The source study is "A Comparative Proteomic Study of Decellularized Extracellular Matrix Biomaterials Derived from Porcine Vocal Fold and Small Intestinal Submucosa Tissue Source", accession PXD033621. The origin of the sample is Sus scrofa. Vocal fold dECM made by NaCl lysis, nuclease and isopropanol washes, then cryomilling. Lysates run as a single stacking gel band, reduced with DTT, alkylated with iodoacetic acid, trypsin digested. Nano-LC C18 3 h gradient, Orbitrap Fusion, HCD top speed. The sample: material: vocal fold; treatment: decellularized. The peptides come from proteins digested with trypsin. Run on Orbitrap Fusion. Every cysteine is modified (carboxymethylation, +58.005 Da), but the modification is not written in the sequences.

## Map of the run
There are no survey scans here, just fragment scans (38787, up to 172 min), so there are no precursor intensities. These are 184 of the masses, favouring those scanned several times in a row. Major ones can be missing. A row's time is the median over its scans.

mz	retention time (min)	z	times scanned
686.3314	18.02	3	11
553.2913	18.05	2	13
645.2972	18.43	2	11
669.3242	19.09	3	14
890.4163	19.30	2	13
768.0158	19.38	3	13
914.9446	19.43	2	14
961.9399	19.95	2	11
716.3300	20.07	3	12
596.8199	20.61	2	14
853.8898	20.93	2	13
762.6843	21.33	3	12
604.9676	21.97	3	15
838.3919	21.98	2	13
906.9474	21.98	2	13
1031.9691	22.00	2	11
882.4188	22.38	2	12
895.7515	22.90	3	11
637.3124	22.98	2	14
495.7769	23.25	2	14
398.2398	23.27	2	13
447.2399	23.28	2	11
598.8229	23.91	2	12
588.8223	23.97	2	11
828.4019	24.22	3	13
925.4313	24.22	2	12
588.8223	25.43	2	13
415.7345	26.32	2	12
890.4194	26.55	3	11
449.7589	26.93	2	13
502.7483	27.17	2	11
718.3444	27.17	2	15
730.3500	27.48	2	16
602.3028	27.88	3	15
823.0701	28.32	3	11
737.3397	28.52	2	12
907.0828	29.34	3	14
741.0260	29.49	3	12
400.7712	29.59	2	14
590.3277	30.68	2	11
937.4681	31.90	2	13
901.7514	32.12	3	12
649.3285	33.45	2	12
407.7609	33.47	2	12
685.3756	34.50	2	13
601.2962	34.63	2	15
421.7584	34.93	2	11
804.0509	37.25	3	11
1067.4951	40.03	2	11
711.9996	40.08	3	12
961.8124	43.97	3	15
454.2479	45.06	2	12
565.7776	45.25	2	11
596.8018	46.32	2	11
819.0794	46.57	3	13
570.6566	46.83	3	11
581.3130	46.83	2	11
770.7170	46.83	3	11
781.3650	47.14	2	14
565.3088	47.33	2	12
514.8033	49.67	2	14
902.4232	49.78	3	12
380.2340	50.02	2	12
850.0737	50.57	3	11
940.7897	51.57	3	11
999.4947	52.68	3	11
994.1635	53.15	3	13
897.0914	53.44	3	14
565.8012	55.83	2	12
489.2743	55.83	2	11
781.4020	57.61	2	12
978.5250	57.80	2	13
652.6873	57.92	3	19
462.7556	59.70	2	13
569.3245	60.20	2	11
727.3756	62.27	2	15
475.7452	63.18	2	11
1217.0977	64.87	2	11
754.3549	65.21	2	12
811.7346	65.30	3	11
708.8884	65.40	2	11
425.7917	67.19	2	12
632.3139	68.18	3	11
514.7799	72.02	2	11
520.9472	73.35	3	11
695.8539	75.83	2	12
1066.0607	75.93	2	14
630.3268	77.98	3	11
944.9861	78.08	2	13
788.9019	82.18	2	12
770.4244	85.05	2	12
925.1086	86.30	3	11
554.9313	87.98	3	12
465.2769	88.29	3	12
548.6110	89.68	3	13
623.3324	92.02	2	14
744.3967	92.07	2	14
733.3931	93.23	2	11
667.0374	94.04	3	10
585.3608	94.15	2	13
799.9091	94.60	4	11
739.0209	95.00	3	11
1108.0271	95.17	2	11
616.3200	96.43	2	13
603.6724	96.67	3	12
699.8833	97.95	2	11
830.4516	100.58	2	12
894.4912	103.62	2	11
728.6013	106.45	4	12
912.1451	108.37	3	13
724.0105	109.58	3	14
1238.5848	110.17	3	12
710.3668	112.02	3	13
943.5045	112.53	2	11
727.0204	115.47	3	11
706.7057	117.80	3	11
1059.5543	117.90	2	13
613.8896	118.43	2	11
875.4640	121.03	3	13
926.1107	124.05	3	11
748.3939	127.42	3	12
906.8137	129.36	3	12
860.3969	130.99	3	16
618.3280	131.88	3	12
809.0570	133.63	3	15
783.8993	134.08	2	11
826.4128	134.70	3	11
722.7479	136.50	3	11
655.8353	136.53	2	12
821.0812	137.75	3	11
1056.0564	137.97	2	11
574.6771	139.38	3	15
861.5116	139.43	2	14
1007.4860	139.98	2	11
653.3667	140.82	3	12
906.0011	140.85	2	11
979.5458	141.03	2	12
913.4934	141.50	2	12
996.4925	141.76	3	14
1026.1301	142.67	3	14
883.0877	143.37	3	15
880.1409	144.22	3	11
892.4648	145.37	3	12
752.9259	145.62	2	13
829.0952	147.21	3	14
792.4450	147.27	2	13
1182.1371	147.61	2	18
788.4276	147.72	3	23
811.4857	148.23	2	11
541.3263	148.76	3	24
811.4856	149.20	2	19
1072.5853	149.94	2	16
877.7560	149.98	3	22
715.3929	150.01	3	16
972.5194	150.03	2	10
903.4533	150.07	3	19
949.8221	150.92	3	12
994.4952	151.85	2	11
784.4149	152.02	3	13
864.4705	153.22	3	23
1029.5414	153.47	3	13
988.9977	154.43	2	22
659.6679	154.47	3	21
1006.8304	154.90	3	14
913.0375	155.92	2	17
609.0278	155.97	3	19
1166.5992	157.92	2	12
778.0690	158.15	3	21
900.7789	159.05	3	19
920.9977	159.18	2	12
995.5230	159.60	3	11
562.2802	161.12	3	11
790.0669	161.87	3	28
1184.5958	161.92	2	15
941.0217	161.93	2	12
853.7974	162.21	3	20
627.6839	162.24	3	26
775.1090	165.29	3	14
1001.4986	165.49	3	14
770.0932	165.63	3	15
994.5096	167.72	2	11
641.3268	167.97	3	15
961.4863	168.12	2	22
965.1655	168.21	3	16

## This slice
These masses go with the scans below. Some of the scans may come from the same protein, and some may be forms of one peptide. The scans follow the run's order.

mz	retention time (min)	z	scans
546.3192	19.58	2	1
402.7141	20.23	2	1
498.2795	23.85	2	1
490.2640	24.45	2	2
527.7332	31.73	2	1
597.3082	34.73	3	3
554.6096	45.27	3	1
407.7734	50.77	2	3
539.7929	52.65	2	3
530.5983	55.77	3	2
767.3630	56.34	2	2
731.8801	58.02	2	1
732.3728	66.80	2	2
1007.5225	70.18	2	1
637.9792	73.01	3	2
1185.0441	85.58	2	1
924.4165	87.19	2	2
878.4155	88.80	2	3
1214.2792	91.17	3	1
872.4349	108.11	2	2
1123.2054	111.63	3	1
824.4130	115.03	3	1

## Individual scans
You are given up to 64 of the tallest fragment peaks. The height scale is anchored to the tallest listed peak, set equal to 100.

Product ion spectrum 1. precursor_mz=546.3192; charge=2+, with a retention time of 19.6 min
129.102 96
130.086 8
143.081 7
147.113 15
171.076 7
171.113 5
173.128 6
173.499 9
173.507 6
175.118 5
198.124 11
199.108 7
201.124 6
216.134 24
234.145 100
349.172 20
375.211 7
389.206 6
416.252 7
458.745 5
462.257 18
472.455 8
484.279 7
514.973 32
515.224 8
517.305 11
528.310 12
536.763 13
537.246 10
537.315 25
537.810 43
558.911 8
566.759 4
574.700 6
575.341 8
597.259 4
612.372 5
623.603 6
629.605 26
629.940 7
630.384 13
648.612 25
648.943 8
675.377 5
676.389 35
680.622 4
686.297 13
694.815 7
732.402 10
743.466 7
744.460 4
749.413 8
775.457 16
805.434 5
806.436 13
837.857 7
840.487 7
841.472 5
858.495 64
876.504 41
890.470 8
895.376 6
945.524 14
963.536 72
Identified fragments: 147.113 [y1 +K]; 234.145 [y2 +S]; 349.172 [y3 +D]; 462.257 [y4 +I]; 575.341 [y5 +I]; 676.389 [y6 +T]; 775.457 [y7 +V]; 876.504 [y8 +T]; 963.536 [y9 +S]; 216.134 [b2 +KS]; 416.252 [b4 +TV]; 630.384 [b6 +TI]; 743.466 [b7 +I]; 858.495 [b8 +D]; 945.524 [b9 +S]; 129.102 [y1-H2O]; 130.086 [y1-NH3]; 198.124 [b2-H2O]; 199.108 [b2-NH3]; 612.372 [b6-H2O]; 840.487 [b8-H2O]; 841.472 [b8-NH3]; 537.315 [p-H2O^2+]; 537.810 [p-NH3^2+]; 173.128 [int TV-CO]; 201.124 [int TV]; 389.206 [int STVT]
Proposed sequence: KSTVTIIDSK (99%)

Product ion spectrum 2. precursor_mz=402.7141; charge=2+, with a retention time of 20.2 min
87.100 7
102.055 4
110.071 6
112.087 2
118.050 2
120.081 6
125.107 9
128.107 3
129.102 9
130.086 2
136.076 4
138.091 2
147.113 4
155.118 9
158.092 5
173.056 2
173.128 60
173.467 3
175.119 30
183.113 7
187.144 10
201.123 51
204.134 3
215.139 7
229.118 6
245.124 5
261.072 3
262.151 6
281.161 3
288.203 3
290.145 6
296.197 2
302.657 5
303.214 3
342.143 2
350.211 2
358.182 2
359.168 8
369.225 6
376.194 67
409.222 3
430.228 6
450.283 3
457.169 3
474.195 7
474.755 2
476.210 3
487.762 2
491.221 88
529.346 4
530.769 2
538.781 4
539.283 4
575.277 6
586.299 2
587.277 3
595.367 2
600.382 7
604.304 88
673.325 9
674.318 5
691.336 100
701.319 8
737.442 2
Identified fragments: 175.119 [y1 +R]; 262.151 [y2 +S]; 376.194 [y3 +N]; 491.221 [y4 +D]; 604.304 [y5 +I]; 302.657 [y5^2+]; 691.336 [y6 +S]; 201.123 [b2 +LS]; 158.092 [y1-NH3]; 245.124 [y2-NH3]; 358.182 [y3-H2O]; 359.168 [y3-NH3]; 474.195 [y4-NH3]; 586.299 [y5-H2O]; 587.277 [y5-NH3]; 673.325 [y6-H2O]; 183.113 [b2-H2O]; 296.197 [b3-H2O]; 173.128 [a2]; 229.118 [int ID]; 112.087 [immonium R-NH3]
Proposed sequence: LSIDNSR (99%)

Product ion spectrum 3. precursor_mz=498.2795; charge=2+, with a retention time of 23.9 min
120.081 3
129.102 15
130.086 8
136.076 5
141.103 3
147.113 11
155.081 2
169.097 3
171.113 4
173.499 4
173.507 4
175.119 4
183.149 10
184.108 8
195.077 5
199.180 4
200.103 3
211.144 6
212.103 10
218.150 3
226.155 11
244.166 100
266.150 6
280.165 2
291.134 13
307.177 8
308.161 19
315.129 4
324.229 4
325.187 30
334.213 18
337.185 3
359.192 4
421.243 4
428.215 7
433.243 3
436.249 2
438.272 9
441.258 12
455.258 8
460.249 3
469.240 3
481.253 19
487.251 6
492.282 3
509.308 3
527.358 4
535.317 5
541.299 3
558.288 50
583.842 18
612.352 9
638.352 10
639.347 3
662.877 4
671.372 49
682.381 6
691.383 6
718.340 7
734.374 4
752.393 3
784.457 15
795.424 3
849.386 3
Identified fragments: 147.113 [y1 +K]; 244.166 [y2 +P]; 359.192 [y3 +D]; 487.251 [y4 +Q]; 558.288 [y5 +A]; 671.372 [y6 +I]; 784.457 [y7 +I]; 441.258 [y8^2+ +P]; 212.103 [b2 +NP]; 325.187 [b3 +I]; 438.272 [b4 +I]; 509.308 [b5 +A]; 752.393 [b7 +QD]; 129.102 [y1-H2O]; 130.086 [y1-NH3]; 226.155 [y2-H2O]; 469.240 [y4-H2O]; 195.077 [b2-NH3]; 307.177 [b3-H2O]; 308.161 [b3-NH3]; 421.243 [b4-NH3]; 492.282 [b5-NH3]; 184.108 [a2]; 183.149 [int PI-CO]; 200.103 [int AQ]; 211.144 [int PI]; 315.129 [int AQD]; 324.229 [int PII]; 428.215 [int IAQD]; 638.352 [int PIIAQD]
Proposed sequence: NPIIAQDPK (99%)

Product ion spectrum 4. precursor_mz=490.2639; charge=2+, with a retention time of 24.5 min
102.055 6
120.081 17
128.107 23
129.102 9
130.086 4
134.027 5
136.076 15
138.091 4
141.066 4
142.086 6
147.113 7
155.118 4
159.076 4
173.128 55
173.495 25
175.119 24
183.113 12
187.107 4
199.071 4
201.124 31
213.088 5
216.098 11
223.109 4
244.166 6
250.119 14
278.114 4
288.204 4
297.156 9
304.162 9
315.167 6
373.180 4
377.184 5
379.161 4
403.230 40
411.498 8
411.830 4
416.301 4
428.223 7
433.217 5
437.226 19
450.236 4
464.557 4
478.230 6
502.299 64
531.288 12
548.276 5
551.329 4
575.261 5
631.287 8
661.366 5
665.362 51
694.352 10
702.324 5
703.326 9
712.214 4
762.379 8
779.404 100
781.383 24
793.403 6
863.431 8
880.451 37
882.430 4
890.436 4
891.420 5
Identified fragments: 175.119 [y1 +R]; 304.162 [y2 +E]; 403.230 [y3 +V]; 502.299 [y4 +V]; 665.362 [y5 +Y]; 779.404 [y6 +N]; 880.451 [y7 +T]; 201.124 [b2 +VT]; 315.167 [b3 +N]; 478.230 [b4 +Y]; 762.379 [y6-NH3]; 863.431 [y7-NH3]; 183.113 [b2-H2O]; 297.156 [b3-H2O]; 173.128 [a2]; 450.236 [a4]; 216.098 [int TN]; 250.119 [int NY-CO]; 278.114 [int NY]; 377.184 [int NYV]; 379.161 [int TNY]; 102.055 [immonium E]; 136.076 [immonium Y]
Proposed sequence: VTNYVVER (99%)
Likely also present: VTSYGGELR (2+, m/z 491.25): 288.204 [y2]; 531.288 [y5]; 694.352 [y6]; 781.383 [y7]; 882.430 [y8]

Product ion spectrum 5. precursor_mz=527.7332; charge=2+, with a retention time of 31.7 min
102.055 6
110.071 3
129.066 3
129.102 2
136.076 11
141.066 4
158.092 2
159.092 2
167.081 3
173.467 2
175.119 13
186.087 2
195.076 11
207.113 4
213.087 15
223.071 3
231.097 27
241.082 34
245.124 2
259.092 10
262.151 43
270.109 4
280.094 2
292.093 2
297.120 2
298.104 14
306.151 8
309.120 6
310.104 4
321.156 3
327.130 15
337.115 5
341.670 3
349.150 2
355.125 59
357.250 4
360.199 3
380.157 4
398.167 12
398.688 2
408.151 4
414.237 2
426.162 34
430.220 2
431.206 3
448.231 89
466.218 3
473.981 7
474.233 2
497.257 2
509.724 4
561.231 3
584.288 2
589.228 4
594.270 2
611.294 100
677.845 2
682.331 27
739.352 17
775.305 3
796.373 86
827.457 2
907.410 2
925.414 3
Identified fragments: 175.119 [y1 +R]; 262.151 [y2 +S]; 448.231 [y3 +W]; 611.294 [y4 +Y]; 306.151 [y4^2+]; 682.331 [y5 +A]; 341.670 [y5^2+]; 739.352 [y6 +G]; 796.373 [y7 +G]; 398.688 [y7^2+]; 925.414 [y8 +E]; 259.092 [b2 +EE]; 158.092 [y1-NH3]; 245.124 [y2-NH3]; 430.220 [y3-H2O]; 431.206 [y3-NH3]; 594.270 [y4-NH3]; 907.410 [y8-H2O]; 241.082 [b2-H2O]; 298.104 [b3-H2O]; 355.125 [b4-H2O]; 426.162 [b5-H2O]; 589.228 [b6-H2O]; 775.305 [b7-H2O]; 102.055 [a1]; 231.097 [a2]; 129.066 [int GA]; 186.087 [int GGA]; 349.150 [int GGAY]; 136.076 [immonium Y]; 159.092 [immonium W]
Proposed sequence: EEGGAYWSR (99%)

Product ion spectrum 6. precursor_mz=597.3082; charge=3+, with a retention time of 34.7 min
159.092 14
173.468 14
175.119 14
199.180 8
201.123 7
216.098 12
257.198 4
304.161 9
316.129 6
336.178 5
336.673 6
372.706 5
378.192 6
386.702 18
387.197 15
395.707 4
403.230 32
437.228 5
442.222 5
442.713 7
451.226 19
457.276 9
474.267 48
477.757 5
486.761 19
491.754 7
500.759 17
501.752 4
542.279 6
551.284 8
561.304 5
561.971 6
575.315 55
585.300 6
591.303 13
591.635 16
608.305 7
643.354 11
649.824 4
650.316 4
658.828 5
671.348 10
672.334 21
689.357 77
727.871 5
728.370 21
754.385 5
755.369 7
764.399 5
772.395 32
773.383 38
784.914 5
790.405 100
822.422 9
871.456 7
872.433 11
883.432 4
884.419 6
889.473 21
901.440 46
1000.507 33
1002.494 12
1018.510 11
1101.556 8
Identified fragments: 175.119 [y1 +R]; 304.161 [y2 +E]; 403.230 [y3 +V]; 474.267 [y4 +A]; 575.315 [y5 +T]; 689.357 [y6 +N]; 790.405 [y7 +T]; 395.707 [y7^2+]; 889.473 [y8 +V]; 1018.510 [y9 +E]; 257.198 [b2 +KK]; 457.276 [b4 +AE]; 643.354 [b5 +W]; 772.395 [b6 +E]; 386.702 [b6^2+]; 901.440 [b7 +E]; 451.226 [b7^2+]; 1000.507 [b8 +V]; 500.759 [b8^2+]; 1101.556 [b9 +T]; 551.284 [b9^2+]; 608.305 [b10^2+ +N]; 658.828 [b11^2+ +T]; 671.348 [y6-H2O]; 672.334 [y6-NH3]; 336.178 [y6-H2O^2+]; 336.673 [y6-NH3^2+]; 773.383 [y7-NH3]; 387.197 [y7-NH3^2+]; 871.456 [y8-H2O]; 754.385 [b6-H2O]; 755.369 [b6-NH3]; 378.192 [b6-NH3^2+]; 883.432 [b7-H2O]; 884.419 [b7-NH3]; 442.222 [b7-H2O^2+]; 442.713 [b7-NH3^2+]; 491.754 [b8-H2O^2+]; 542.279 [b9-H2O^2+]; 649.824 [b11-H2O^2+]; 650.316 [b11-NH3^2+]; 591.303 [p-H2O^3+]; 591.635 [p-NH3^3+]; 201.123 [int VT]; 216.098 [int TN]; 316.129 [int EW]; 159.092 [immonium W]
Proposed sequence: KKAEWEEVTNTAVER (99%)

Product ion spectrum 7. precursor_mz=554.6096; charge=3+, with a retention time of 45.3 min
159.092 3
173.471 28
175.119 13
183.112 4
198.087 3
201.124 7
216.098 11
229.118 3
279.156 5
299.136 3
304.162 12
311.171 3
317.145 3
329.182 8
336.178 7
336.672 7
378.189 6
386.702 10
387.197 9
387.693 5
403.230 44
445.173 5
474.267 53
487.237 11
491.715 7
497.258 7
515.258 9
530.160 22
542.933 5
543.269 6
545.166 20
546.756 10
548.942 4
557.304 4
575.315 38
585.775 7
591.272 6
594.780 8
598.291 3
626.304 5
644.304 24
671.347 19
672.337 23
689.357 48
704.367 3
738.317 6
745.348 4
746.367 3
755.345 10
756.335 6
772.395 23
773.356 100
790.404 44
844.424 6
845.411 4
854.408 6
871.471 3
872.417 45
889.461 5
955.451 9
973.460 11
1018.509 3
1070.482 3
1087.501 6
Against scan 6, this peptide measures about 128.10 Da lighter. Shared peaks include scan 6's y1, y2, y3, y4, y5, y6, y7 and y9. Shifted by that mass: scan 6's b4 to 329.182 (b3 here), b5 to 515.258 (b4 here), b6 to 644.304 (b5 here), b8 to 872.417 (b7 here), b9 to 973.460 (b8 here).
Identified fragments: 175.119 [y1 +R]; 304.162 [y2 +E]; 403.230 [y3 +V]; 474.267 [y4 +A]; 575.315 [y5 +T]; 689.357 [y6 +N]; 790.404 [y7 +T]; 1018.509 [y9 +EV]; 329.182 [b3 +KAE]; 515.258 [b4 +W]; 644.304 [b5 +E]; 872.417 [b7 +EV]; 973.460 [b8 +T]; 487.237 [b8^2+]; 1087.501 [b9 +N]; 594.780 [b10^2+ +T]; 557.304 [y5-H2O]; 279.156 [y5-H2O^2+]; 671.347 [y6-H2O]; 672.337 [y6-NH3]; 336.178 [y6-H2O^2+]; 336.672 [y6-NH3^2+]; 772.395 [y7-H2O]; 386.702 [y7-H2O^2+]; 387.197 [y7-NH3^2+]; 871.471 [y8-H2O]; 183.112 [b2-NH3]; 311.171 [b3-H2O]; 854.408 [b7-H2O]; 955.451 [b8-H2O]; 1070.482 [b9-NH3]; 585.775 [b10-H2O^2+]; 844.424 [a7]; 198.087 [int TN-H2O]; 201.124 [int VT]; 216.098 [int TN]; 229.118 [int EV]; 299.136 [int TNT-H2O]; 317.145 [int TNT]; 445.173 [int EWE]; 159.092 [immonium W]
Proposed sequence: KAEWEEVTNTAVER (99%)

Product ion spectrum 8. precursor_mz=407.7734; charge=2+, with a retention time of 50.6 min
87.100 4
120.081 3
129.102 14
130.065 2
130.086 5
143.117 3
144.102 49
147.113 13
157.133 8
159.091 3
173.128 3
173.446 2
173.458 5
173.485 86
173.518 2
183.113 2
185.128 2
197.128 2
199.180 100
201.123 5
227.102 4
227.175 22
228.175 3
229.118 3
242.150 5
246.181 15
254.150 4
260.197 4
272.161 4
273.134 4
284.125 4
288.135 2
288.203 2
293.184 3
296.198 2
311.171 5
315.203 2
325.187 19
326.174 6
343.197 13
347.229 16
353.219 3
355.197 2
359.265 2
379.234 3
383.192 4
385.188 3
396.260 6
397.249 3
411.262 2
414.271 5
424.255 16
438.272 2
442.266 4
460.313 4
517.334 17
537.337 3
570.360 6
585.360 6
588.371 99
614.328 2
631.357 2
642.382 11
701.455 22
Identified fragments: 147.113 [y1 +K]; 246.181 [y2 +V]; 347.229 [y3 +T]; 460.313 [y4 +L]; 517.334 [y5 +G]; 588.371 [y6 +A]; 701.455 [y7 +L]; 227.175 [b2 +LL]; 129.102 [y1-H2O]; 130.086 [y1-NH3]; 570.360 [y6-H2O]; 199.180 [a2]; 157.133 [int LA-CO]; 173.128 [int TV-CO]; 183.113 [int TV-H2O]; 185.128 [int LA]; 201.123 [int TV]; 242.150 [int LAG]; 254.150 [int GLT-H2O]; 272.161 [int GLT]; 343.197 [int AGLT]
Proposed sequence: LLAGLTVK (99%)

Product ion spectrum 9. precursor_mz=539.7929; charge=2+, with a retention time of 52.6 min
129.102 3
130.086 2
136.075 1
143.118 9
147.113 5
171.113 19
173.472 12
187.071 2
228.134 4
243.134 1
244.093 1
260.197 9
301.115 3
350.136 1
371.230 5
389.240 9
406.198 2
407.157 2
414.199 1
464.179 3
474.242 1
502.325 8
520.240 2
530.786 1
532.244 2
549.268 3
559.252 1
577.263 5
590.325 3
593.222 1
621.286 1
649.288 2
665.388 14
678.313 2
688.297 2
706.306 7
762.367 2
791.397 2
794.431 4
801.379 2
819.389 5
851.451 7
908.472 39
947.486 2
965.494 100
Identified fragments: 147.113 [y1 +K]; 260.197 [y2 +L]; 389.240 [y3 +E]; 502.325 [y4 +I]; 665.388 [y5 +Y]; 794.431 [y6 +E]; 851.451 [y7 +G]; 908.472 [y8 +G]; 965.494 [y9 +G]; 171.113 [b2 +IG]; 228.134 [b3 +G]; 414.199 [b5 +GE]; 577.263 [b6 +Y]; 819.389 [b8 +IE]; 129.102 [y1-H2O]; 130.086 [y1-NH3]; 371.230 [y3-H2O]; 947.486 [y9-H2O]; 474.242 [y9-H2O^2+]; 559.252 [b6-H2O]; 801.379 [b8-H2O]; 143.118 [a2]; 549.268 [a6]; 791.397 [a8]; 530.786 [p-H2O^2+]; 187.071 [int GE]; 243.134 [int IE]; 244.093 [int GGE]; 301.115 [int GGGE]; 350.136 [int GEY]; 406.198 [int EYI]; 407.157 [int GGEY]; 136.075 [immonium Y]
Proposed sequence: IGGGEYIELK (99%)

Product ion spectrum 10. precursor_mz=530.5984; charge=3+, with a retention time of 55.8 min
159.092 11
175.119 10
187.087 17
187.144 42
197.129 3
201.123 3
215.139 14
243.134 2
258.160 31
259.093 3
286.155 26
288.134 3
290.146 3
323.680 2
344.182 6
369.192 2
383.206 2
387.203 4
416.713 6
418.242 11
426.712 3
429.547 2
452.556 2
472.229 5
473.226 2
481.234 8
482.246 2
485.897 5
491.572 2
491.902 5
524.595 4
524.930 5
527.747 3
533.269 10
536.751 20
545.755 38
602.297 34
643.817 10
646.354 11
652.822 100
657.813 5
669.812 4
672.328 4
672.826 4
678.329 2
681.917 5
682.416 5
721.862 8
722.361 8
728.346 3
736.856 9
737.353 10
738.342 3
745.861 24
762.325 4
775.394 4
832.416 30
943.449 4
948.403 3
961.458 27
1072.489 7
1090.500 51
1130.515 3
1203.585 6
Identified fragments: 175.119 [y1 +R]; 290.146 [y2 +D]; 418.242 [y3 +K]; 533.269 [y4 +D]; 646.354 [y5 +L]; 323.680 [y5^2+]; 775.394 [y6 +E]; 832.416 [y7 +G]; 416.713 [y7^2+]; 961.458 [y8 +E]; 481.234 [y8^2+]; 1090.500 [y9 +E]; 545.755 [y9^2+]; 1203.585 [y10 +I]; 602.297 [y10^2+]; 652.822 [y11^2+ +T]; 745.861 [y12^2+ +W]; 286.155 [b2 +VW]; 387.203 [b3 +T]; 943.449 [y8-H2O]; 472.229 [y8-H2O^2+]; 1072.489 [y9-H2O]; 536.751 [y9-H2O^2+]; 643.817 [y11-H2O^2+]; 736.856 [y12-H2O^2+]; 737.353 [y12-NH3^2+]; 369.192 [b3-H2O]; 258.160 [a2]; 524.595 [p-H2O^3+]; 187.144 [int TI-CO]; 197.129 [int TI-H2O]; 215.139 [int TI]; 243.134 [int IE]; 259.093 [int EE]; 288.134 [int WT]; 344.182 [int TIE]; 473.226 [int TIEE]; 159.092 [immonium W]; 524.930 [p-H2O^3+ M+1]
Proposed sequence: VWTIEEGELDKDR (99%)

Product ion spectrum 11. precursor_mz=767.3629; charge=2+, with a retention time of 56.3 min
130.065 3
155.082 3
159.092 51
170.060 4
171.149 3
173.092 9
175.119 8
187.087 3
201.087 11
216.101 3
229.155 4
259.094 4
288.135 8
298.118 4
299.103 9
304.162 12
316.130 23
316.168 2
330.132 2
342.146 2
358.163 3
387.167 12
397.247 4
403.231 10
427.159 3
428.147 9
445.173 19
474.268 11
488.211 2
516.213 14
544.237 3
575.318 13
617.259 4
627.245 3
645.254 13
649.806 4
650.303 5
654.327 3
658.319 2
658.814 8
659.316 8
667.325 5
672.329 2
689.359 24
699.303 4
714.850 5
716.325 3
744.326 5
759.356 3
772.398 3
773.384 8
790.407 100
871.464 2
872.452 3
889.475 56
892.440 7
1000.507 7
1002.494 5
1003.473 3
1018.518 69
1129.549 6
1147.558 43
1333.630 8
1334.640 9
Compared with scan 7, this peptide measures about 128.10 Da lighter. The peaks in common include scan 7's y1, y2, y3, y4, y5, y6, y7 and y9. Shifted by that mass: that scan's b3 to 201.087 (b2 here), b4 to 387.167 (b3 here), b5 to 516.213 (b4 here), b7 to 744.326 (b6 here).
Identified fragments: 175.119 [y1 +R]; 304.162 [y2 +E]; 403.231 [y3 +V]; 474.268 [y4 +A]; 575.318 [y5 +T]; 689.359 [y6 +N]; 790.407 [y7 +T]; 889.475 [y8 +V]; 1018.518 [y9 +E]; 1147.558 [y10 +E]; 1333.630 [y11 +W]; 667.325 [y11^2+]; 201.087 [b2 +AE]; 387.167 [b3 +W]; 516.213 [b4 +E]; 645.254 [b5 +E]; 744.326 [b6 +V]; 672.329 [y6-NH3]; 772.398 [y7-H2O]; 773.384 [y7-NH3]; 871.464 [y8-H2O]; 872.452 [y8-NH3]; 1000.507 [y9-H2O]; 1129.549 [y10-H2O]; 658.319 [y11-H2O^2+]; 658.814 [y11-NH3^2+]; 627.245 [b5-H2O]; 173.092 [a2]; 488.211 [a4]; 617.259 [a5]; 716.325 [a6]; 259.094 [int EE]; 288.135 [int EW-CO]; 298.118 [int EW-H2O]; 316.130 [int EW]; 358.163 [int EEV]; 427.159 [int EWE-H2O]; 445.173 [int EWE]; 544.237 [int WEEV]; 159.092 [immonium W]; 659.316 [y11-NH3^2+ M+1]; 1334.640 [y11 M+1]
Proposed sequence: AEWEEVTNTAVER (99%)

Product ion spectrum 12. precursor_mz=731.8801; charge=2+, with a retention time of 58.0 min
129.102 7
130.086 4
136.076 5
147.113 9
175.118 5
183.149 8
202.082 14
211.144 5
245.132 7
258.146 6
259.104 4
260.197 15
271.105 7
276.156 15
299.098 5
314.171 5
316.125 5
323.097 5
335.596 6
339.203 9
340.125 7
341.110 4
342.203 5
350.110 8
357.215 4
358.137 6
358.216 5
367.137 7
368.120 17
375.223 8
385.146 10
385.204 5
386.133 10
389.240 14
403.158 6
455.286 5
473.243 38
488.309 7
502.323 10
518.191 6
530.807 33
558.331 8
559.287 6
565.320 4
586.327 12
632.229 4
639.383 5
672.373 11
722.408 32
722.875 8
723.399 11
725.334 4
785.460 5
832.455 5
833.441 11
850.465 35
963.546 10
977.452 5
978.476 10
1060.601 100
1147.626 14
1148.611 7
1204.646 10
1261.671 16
Identified fragments: 147.113 [y1 +K]; 276.156 [y2 +E]; 389.240 [y3 +I]; 502.323 [y4 +I]; 722.408 [y6 +GY]; 850.465 [y7 +Q]; 963.546 [y8 +I]; 1060.601 [y9 +P]; 530.807 [y9^2+]; 1147.626 [y10 +S]; 1204.646 [y11 +G]; 1261.671 [y12 +G]; 202.082 [b2 +SN]; 259.104 [b3 +G]; 316.125 [b4 +G]; 403.158 [b5 +S]; 129.102 [y1-H2O]; 130.086 [y1-NH3]; 258.146 [y2-H2O]; 832.455 [y7-H2O]; 833.441 [y7-NH3]; 565.320 [y10-H2O^2+]; 299.098 [b4-NH3]; 385.146 [b5-H2O]; 386.133 [b5-NH3]; 722.875 [p-H2O^2+]; 183.149 [int PI-CO]; 211.144 [int PI]; 339.203 [int PIQ]; 559.287 [int PIQGY]; 672.373 [int PIQGYI]; 136.076 [immonium Y]
Proposed sequence: SNGGSPIQGYIIEK (99%)

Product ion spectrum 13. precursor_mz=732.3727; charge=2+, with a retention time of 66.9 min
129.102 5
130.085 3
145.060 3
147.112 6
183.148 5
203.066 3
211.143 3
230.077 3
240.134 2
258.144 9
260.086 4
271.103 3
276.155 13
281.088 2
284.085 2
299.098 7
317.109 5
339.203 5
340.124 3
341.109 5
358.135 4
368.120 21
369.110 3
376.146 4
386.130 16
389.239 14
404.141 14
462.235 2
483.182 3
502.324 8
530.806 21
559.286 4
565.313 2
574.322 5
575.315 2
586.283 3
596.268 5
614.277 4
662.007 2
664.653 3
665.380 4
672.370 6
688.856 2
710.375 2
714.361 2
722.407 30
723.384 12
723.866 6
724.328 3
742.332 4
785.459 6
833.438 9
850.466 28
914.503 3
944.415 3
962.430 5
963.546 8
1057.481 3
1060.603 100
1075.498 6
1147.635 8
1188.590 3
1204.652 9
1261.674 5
Relative to scan 12, the neutral mass is about 0.99 Da heavier. The peaks in common include scan 12's y6, y7, y8, y9, y9^2+, y10, y11 and y12. Moved by the same mass: that scan's b2 to 203.066, b3 to 260.086, b4 to 317.109, b5 to 404.141.
Identified fragments: 147.112 [y1 +K]; 276.155 [y2 +E]; 389.239 [y3 +I]; 502.324 [y4 +I]; 665.380 [y5 +Y]; 722.407 [y6 +G]; 850.466 [y7 +Q]; 963.546 [y8 +I]; 1060.603 [y9 +P]; 530.806 [y9^2+]; 1147.635 [y10 +S]; 574.322 [y10^2+]; 1204.652 [y11 +G]; 1261.674 [y12 +G]; 688.856 [y13^2+ +N(deam)]; 203.066 [b2 +SN(deam)]; 260.086 [b3 +G]; 317.109 [b4 +G]; 404.141 [b5 +S]; 614.277 [b7 +PI]; 742.332 [b8 +Q]; 962.430 [b10 +GY]; 1075.498 [b11 +I]; 1188.590 [b12 +I]; 129.102 [y1-H2O]; 130.085 [y1-NH3]; 258.144 [y2-H2O]; 833.438 [y7-NH3]; 565.313 [y10-H2O^2+]; 299.098 [b4-H2O]; 386.130 [b5-H2O]; 483.182 [b6-H2O]; 596.268 [b7-H2O]; 724.328 [b8-H2O]; 944.415 [b10-H2O]; 1057.481 [b11-H2O]; 376.146 [a5]; 586.283 [a7]; 723.866 [p-NH3^2+]; 145.060 [int GS]; 183.148 [int PI-CO]; 211.143 [int PI]; 230.077 [int N(deam)GG]; 339.203 [int PIQ]; 462.235 [int IQGY]; 559.286 [int PIQGY]; 672.370 [int PIQGYI]
Proposed sequence: SN(deam)GGSPIQGYIIEK (98%)

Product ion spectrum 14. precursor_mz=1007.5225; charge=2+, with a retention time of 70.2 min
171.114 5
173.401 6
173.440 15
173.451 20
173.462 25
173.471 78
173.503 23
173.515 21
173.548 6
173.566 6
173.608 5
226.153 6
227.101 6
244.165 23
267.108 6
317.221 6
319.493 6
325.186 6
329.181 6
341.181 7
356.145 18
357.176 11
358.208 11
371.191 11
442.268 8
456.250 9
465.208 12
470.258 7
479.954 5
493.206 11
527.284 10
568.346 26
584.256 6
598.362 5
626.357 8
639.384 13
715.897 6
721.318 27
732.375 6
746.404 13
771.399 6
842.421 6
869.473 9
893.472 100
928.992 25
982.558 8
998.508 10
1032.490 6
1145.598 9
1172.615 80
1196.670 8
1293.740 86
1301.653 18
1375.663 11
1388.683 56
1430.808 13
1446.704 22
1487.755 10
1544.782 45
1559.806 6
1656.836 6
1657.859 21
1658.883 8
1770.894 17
Identified fragments: 317.221 [y3 +VAK]; 746.404 [y7]; 1172.615 [y11]; 1301.653 [y12 +E]; 1388.683 [y13 +S]; 1487.755 [y14 +V]; 1544.782 [y15 +G]; 1657.859 [y16 +I]; 171.114 [b2 +AV]; 357.176 [b4 +N(deam)A]; 470.258 [b5 +I]; 527.284 [b6 +G]; 626.357 [b7 +V]; 842.421 [b9 +SE]; 329.181 [a4]; 442.268 [a5]; 998.508 [p-H2O^2+]
Proposed sequence: AVN(deam)AIGVSEPSEISENVVAK (90%)

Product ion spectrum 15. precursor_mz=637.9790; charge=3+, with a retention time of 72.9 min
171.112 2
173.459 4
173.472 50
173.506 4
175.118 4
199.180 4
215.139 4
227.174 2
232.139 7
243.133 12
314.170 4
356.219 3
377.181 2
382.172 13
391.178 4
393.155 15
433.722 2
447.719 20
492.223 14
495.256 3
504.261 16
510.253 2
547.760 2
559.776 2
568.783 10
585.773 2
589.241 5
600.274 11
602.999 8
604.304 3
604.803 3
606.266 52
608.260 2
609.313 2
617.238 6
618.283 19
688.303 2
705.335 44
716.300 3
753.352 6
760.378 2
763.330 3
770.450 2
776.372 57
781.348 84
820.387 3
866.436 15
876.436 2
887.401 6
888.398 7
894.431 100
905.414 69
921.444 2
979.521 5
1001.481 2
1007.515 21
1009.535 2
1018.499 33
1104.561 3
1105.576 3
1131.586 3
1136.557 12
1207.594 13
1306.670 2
Identified fragments: 175.118 [y1 +R]; 232.139 [y2 +G]; 393.155 [y3 +C]; 492.223 [y4 +V]; 606.266 [y5 +N]; 705.335 [y6 +V]; 776.372 [y7 +A]; 905.414 [y8 +E]; 1018.499 [y9 +I]; 1131.586 [y10 +I]; 618.283 [b6]; 781.348 [b7 +Y]; 391.178 [b7^2+]; 894.431 [b8 +I]; 447.719 [b8^2+]; 1007.515 [b9 +I]; 504.261 [b9^2+]; 1136.557 [b10 +E]; 568.783 [b10^2+]; 1207.594 [b11 +A]; 604.304 [b11^2+]; 1306.670 [b12 +V]; 589.241 [y5-NH3]; 688.303 [y6-NH3]; 887.401 [y8-H2O]; 600.274 [b6-H2O]; 763.330 [b7-H2O]; 382.172 [b7-H2O^2+]; 495.256 [b9-H2O^2+]; 559.776 [b10-H2O^2+]; 753.352 [a7]; 866.436 [a8]; 979.521 [a9]; 171.112 [int AV]; 199.180 [int II-CO]; 215.139 [int IE-CO]; 227.174 [int II]; 243.133 [int IE]; 314.170 [int IEA]; 356.219 [int IIE]; 604.803 [b11^2+ M+1]
Proposed sequence: RSDTGTYIIEAVNVCGR (99%)

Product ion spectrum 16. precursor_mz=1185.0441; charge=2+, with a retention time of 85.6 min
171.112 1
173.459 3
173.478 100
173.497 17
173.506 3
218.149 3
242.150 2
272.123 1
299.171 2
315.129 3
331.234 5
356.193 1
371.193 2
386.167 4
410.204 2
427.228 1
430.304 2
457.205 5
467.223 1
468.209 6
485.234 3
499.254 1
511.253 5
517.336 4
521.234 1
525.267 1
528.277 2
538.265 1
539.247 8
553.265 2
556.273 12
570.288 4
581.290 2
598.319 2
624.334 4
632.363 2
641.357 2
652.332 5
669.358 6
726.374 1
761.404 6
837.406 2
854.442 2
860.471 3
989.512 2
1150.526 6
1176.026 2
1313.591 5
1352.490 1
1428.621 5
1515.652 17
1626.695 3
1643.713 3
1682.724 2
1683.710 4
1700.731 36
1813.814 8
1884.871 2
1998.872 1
Identified fragments: 218.149 [y2 +AK]; 331.234 [y3 +L]; 430.304 [y4 +V]; 517.336 [y5 +S]; 632.363 [y6 +D]; 761.404 [y7 +E]; 860.471 [y8 +V]; 989.512 [y9 +E]; 1150.526 [y10 +C]; 1313.591 [y11 +Y]; 1428.621 [y12 +D]; 1515.652 [y13 +S]; 1643.713 [y14 +Q]; 1700.731 [y15 +G]; 1813.814 [y16 +I]; 1884.871 [y17 +A]; 1998.872 [y18 +N]; 171.112 [b2 +VA]; 242.150 [b3 +A]; 371.193 [b4 +E]; 485.234 [b5 +N]; 556.273 [b6 +A]; 669.358 [b7 +I]; 726.374 [b8 +G]; 854.442 [b9 +Q]; 1626.695 [y14-NH3]; 1682.724 [y15-H2O]; 1683.710 [y15-NH3]; 467.223 [b5-H2O]; 468.209 [b5-NH3]; 538.265 [b6-H2O]; 539.247 [b6-NH3]; 652.332 [b7-NH3]; 837.406 [b9-NH3]; 528.277 [a6]; 1176.026 [p-H2O^2+]; 272.123 [int AAE]; 299.171 [int NAI]; 315.129 [int AEN]; 356.193 [int NAIG]; 386.167 [int AAEN]
Proposed sequence: VAAENAIGQSDYCEVEDSVLAK (99%)

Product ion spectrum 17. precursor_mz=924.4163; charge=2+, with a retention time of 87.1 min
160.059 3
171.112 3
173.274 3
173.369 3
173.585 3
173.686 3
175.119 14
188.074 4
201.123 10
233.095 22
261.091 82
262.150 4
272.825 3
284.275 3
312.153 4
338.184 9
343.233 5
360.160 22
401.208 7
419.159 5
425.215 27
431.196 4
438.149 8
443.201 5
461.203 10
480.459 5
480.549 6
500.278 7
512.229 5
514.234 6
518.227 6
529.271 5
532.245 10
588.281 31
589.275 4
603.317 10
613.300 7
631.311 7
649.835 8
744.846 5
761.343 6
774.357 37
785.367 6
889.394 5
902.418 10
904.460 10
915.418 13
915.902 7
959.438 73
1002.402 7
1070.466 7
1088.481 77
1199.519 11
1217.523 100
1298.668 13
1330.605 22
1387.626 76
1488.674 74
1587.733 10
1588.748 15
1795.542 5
Identified fragments: 175.119 [y1 +R]; 338.184 [y2 +Y]; 425.215 [y3 +S]; 588.281 [y4 +Y]; 774.357 [y5 +W]; 902.418 [y6 +Q]; 959.438 [y7 +G]; 1088.481 [y8 +E]; 1217.523 [y9 +E]; 1330.605 [y10 +L]; 1387.626 [y11 +G]; 1488.674 [y12 +T]; 744.846 [y12^2+]; 1587.733 [y13 +V]; 261.091 [b2 +ME]; 360.160 [b3 +V]; 461.203 [b4 +T]; 518.227 [b5 +G]; 631.311 [b6 +L]; 889.394 [b8 +EE]; 1070.466 [y8-H2O]; 1199.519 [y9-H2O]; 785.367 [y13-H2O^2+]; 443.201 [b4-H2O]; 613.300 [b6-H2O]; 233.095 [a2]; 603.317 [a6]; 915.418 [p-H2O^2+]; 915.902 [p-NH3^2+]; 171.112 [int GL]; 201.123 [int VT]; 1588.748 [y13 M+1]
Proposed sequence: MEVTGLEEGQWYSYR (99%)

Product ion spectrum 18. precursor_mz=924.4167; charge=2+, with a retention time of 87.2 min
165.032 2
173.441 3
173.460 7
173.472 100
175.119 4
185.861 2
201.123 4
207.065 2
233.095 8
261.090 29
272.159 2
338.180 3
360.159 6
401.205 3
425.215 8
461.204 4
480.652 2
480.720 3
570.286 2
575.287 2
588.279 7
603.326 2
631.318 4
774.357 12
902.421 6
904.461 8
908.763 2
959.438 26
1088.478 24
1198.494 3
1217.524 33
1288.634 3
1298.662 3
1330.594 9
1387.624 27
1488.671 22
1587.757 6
Same precursor as scan 17 and at about the same time. The peaks in common include scan 17's y6, y7, y8, y9, y10, y11, y12 and y13.
Identified fragments: 175.119 [y1 +R]; 338.180 [y2 +Y]; 425.215 [y3 +S]; 588.279 [y4 +Y]; 774.357 [y5 +W]; 902.421 [y6 +Q]; 959.438 [y7 +G]; 1088.478 [y8 +E]; 1217.524 [y9 +E]; 1330.594 [y10 +L]; 1387.624 [y11 +G]; 1488.671 [y12 +T]; 1587.757 [y13 +V]; 261.090 [b2 +ME]; 360.159 [b3 +V]; 461.204 [b4 +T]; 631.318 [b6 +GL]; 233.095 [a2]; 201.123 [int VT]; 272.159 [int TGL]; 401.205 [int TGLE]
Proposed sequence: MEVTGLEEGQWYSYR (99%)

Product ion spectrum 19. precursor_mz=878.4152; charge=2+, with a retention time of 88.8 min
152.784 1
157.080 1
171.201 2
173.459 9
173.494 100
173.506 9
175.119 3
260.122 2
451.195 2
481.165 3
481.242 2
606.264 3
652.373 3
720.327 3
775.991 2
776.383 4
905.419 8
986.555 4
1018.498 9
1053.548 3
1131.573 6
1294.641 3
Compared with scan 15, this peptide measures about 156.10 Da lighter. Recurring here: that scan's y1, y5, y7, y8, y9 and y10.
Identified fragments: 175.119 [y1 +R]; 606.264 [y5]; 776.383 [y7 +AV]; 905.419 [y8 +E]; 1018.498 [y9 +I]; 1131.573 [y10 +I]; 1294.641 [y11 +Y]; 720.327 [b7-H2O]; 260.122 [int TGT]
Proposed sequence: SDTGTYIIEAVNVCGR (90%)

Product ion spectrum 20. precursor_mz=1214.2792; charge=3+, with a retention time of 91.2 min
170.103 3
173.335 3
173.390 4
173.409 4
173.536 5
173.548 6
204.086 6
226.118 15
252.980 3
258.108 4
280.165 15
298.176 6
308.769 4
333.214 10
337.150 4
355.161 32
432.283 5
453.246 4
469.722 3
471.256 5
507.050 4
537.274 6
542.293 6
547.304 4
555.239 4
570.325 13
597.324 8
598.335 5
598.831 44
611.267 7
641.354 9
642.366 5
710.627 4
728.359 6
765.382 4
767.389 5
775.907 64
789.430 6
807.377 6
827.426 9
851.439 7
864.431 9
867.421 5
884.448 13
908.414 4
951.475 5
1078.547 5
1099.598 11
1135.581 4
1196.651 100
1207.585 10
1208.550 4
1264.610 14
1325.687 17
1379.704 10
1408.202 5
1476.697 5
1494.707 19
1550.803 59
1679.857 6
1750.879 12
Identified fragments: 333.214 [y3 +SVK]; 432.283 [y4 +V]; 547.304 [y5 +D]; 789.430 [y7 +EL]; 1099.598 [y10 +PNV]; 1196.651 [y11 +P]; 598.831 [y11^2+]; 1325.687 [y12 +E]; 1550.803 [y14 +PQ]; 775.907 [y14^2+]; 1679.857 [y15 +E]; 1750.879 [y16 +A]; 471.256 [b5]; 570.325 [b6 +V]; 641.354 [b7 +A]; 827.426 [b9 +GE]; 884.448 [b10 +G]; 1078.547 [b12 +PP]; 1135.581 [b13 +G]; 1264.610 [b14 +E]; 1494.707 [b16 +TE]; 767.389 [y14-NH3^2+]; 453.246 [b5-H2O]; 867.421 [b10-NH3]; 1476.697 [b16-H2O]; 226.118 [int PQ]; 258.108 [int QE]; 280.165 [int PVT-H2O]; 298.176 [int PVT]; 337.150 [int EPQ-H2O]; 355.161 [int EPQ]; 597.324 [int PVTVAE]; 611.267 [int PPGETE]
Proposed sequence: VSAVNVAGEGPPGETEPVTVAEPQEPPNVELDVSVK (99%)

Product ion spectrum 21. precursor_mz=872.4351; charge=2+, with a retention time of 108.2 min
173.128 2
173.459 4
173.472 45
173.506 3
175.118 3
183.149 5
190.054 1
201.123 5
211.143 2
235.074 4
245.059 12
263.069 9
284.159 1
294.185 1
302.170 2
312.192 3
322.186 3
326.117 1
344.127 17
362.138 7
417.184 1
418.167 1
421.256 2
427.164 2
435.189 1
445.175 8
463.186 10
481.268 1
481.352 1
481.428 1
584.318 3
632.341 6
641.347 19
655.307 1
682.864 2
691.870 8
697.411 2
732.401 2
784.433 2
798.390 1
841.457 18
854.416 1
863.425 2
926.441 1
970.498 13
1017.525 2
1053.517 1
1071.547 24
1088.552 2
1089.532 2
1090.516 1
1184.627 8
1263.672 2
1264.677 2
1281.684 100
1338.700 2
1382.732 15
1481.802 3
Identified fragments: 175.118 [y1 +R]; 322.186 [y2 +F]; 421.256 [y3 +V]; 584.318 [y4 +Y]; 784.433 [y6 +SL]; 841.457 [y7 +G]; 970.498 [y8 +E]; 1071.547 [y9 +T]; 1184.627 [y10 +L]; 1281.684 [y11 +P]; 641.347 [y11^2+]; 1382.732 [y12 +T]; 691.870 [y12^2+]; 1481.802 [y13 +V]; 263.069 [b2 +CT]; 362.138 [b3 +V]; 463.186 [b4 +T]; 1263.672 [y11-H2O]; 632.341 [y11-H2O^2+]; 682.864 [y12-H2O^2+]; 732.401 [y13-H2O^2+]; 245.059 [b2-H2O]; 344.127 [b3-H2O]; 445.175 [b4-H2O]; 655.307 [b6-H2O]; 235.074 [a2]; 435.189 [a4]; 863.425 [p-H2O^2+]; 173.128 [int TV-CO]; 183.149 [int PL-CO]; 201.123 [int TV]; 211.143 [int PL]; 284.159 [int TVT-H2O]; 302.170 [int TVT]; 312.192 [int TPL]; 1264.677 [y11-H2O M+1]
Proposed sequence: CTVTPLTEGSLYVFR (99%)

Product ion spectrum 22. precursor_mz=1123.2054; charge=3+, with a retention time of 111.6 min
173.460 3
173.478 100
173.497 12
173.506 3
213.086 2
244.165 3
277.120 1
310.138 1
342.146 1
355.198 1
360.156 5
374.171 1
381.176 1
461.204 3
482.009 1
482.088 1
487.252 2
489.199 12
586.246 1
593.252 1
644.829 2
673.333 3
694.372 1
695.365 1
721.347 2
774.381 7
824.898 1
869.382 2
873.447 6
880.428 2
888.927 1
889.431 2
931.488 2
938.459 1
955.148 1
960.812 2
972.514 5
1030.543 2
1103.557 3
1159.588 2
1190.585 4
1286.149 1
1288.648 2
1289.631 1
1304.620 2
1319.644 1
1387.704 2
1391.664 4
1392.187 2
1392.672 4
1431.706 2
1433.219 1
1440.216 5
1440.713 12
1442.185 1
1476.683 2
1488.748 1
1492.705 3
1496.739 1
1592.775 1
Identified fragments: 244.165 [y2 +PK]; 487.252 [y4 +NE]; 673.333 [y5 +W]; 774.381 [y6 +T]; 873.447 [y7 +V]; 972.514 [y8 +V]; 1103.557 [y9 +M]; 1190.585 [y10 +S]; 1304.620 [y11 +N]; 1391.664 [y12 +S]; 1492.705 [y13 +T]; 1440.216 [y26^2+]; 213.086 [b2 +DP]; 360.156 [b3 +F]; 489.199 [b4 +E]; 586.246 [b5 +P]; 869.382 [b8 +PDA]; 888.927 [b16^2+]; 938.459 [b17^2+ +V]; 355.198 [y3-H2O]; 1431.706 [y26-NH3^2+]; 342.146 [b3-H2O]; 461.204 [a4]; 310.138 [int PPD]; 374.171 [int PFE]; 381.176 [int PPDA]; 889.431 [b16^2+ M+1]; 1392.672 [y12 M+1]; 1440.713 [y26^2+ M+1]
Proposed sequence: DPFEPPDAPDKPIVEEVTSNSMVVTWNEPK (99%)

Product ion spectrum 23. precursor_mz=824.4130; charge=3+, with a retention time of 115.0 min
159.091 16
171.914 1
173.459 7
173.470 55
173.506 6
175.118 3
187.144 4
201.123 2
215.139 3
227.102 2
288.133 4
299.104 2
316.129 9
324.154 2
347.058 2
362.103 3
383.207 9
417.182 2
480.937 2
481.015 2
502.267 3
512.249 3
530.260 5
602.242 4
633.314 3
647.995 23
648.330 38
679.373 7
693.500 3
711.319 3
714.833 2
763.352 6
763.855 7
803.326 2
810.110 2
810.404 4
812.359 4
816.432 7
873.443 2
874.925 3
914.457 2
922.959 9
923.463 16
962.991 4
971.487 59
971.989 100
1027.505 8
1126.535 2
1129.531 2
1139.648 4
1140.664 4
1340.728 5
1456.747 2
Identified fragments: 175.118 [y1 +R]; 679.373 [y5]; 816.432 [y6 +H]; 1139.648 [y9 +PIL]; 1340.728 [y12 +GGS]; 922.959 [y16^2+]; 971.487 [y17^2+ +P]; 215.139 [b2 +LT]; 530.260 [b4 +WE]; 914.457 [y16-NH3^2+]; 1027.505 [y18-NH3^2+]; 383.207 [b3-H2O]; 512.249 [b4-H2O]; 187.144 [a2]; 502.267 [a4]; 324.154 [int EPP]; 602.242 [int PPEYD]; 159.091 [immonium W]; 923.463 [y16^2+ M+1]; 971.989 [y17^2+ M+1]
Proposed sequence: LTWEPPEYDGGSPILHYVLER (90%)

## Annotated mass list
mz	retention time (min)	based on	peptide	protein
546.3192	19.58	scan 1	KSTVTIIDSK	Titin (A0A480SN35)
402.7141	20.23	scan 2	LSIDNSR	Titin (A0A480SN35)
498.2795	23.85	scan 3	NPIIAQDPK	Titin (A0A480SN35)
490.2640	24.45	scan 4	VTNYVVER	Titin (A0A480SN35)
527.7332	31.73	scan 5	EEGGAYWSR	Titin (A0A480SN35)
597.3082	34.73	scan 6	KKAEWEEVTNTAVER	Titin (A0A480SN35)
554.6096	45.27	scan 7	KAEWEEVTNTAVER	Titin (A0A480SN35)
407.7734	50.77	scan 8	LLAGLTVK	Titin (A0A480SN35)
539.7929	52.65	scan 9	IGGGEYIELK	Titin (A0A480SN35)
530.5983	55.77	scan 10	VWTIEEGELDKDR	Titin (A0A480SN35)
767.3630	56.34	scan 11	AEWEEVTNTAVER	Titin (A0A480SN35)
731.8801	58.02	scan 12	SNGGSPIQGYIIEK	Titin (A0A480SN35)
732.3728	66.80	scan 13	SN(deam)GGSPIQGYIIEK	Titin (A0A480SN35)
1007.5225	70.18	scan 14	AVN(deam)AIGVSEPSEISENVVAK	Titin (A0A480SN35)
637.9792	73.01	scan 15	RSDTGTYIIEAVNVCGR	Titin (A0A480SN35)
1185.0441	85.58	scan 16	VAAENAIGQSDYCEVEDSVLAK	Titin (A0A480SN35)
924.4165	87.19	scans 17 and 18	MEVTGLEEGQWYSYR	Titin (A0A480SN35)
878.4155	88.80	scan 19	SDTGTYIIEAVNVCGR	Titin (A0A480SN35)
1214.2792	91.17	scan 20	VSAVNVAGEGPPGETEPVTVAEPQEPPNVELDVSVK	Titin (A0A480SN35)
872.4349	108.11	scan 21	CTVTPLTEGSLYVFR	Titin (A0A480SN35)
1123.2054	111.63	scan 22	DPFEPPDAPDKPIVEEVTSNSMVVTWNEPK	Titin (A0A480SN35)
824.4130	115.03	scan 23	LTWEPPEYDGGSPILHYVLER	Titin (A0A480SN35)

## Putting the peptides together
- Scans 1, 2, 3, 4, 5, 6, 7, 8, 9, 10, 11, 12, 13, 14, 15, 16, 17, 18, 19, 20, 21, 22 and 23: 21 peptides of Titin (A0A480SN35). These scans cover residues 8421-8435, 8471-8478, 8520-8546, 8590-8597, 8917-8953, 9137-9156, 9273-9293, 9334-9352, 9529-9535, 9673-9702, 9851-9886, 9912-9924, 10095-10108, 10317-10331 and 10414-10422 of its 28113 residues.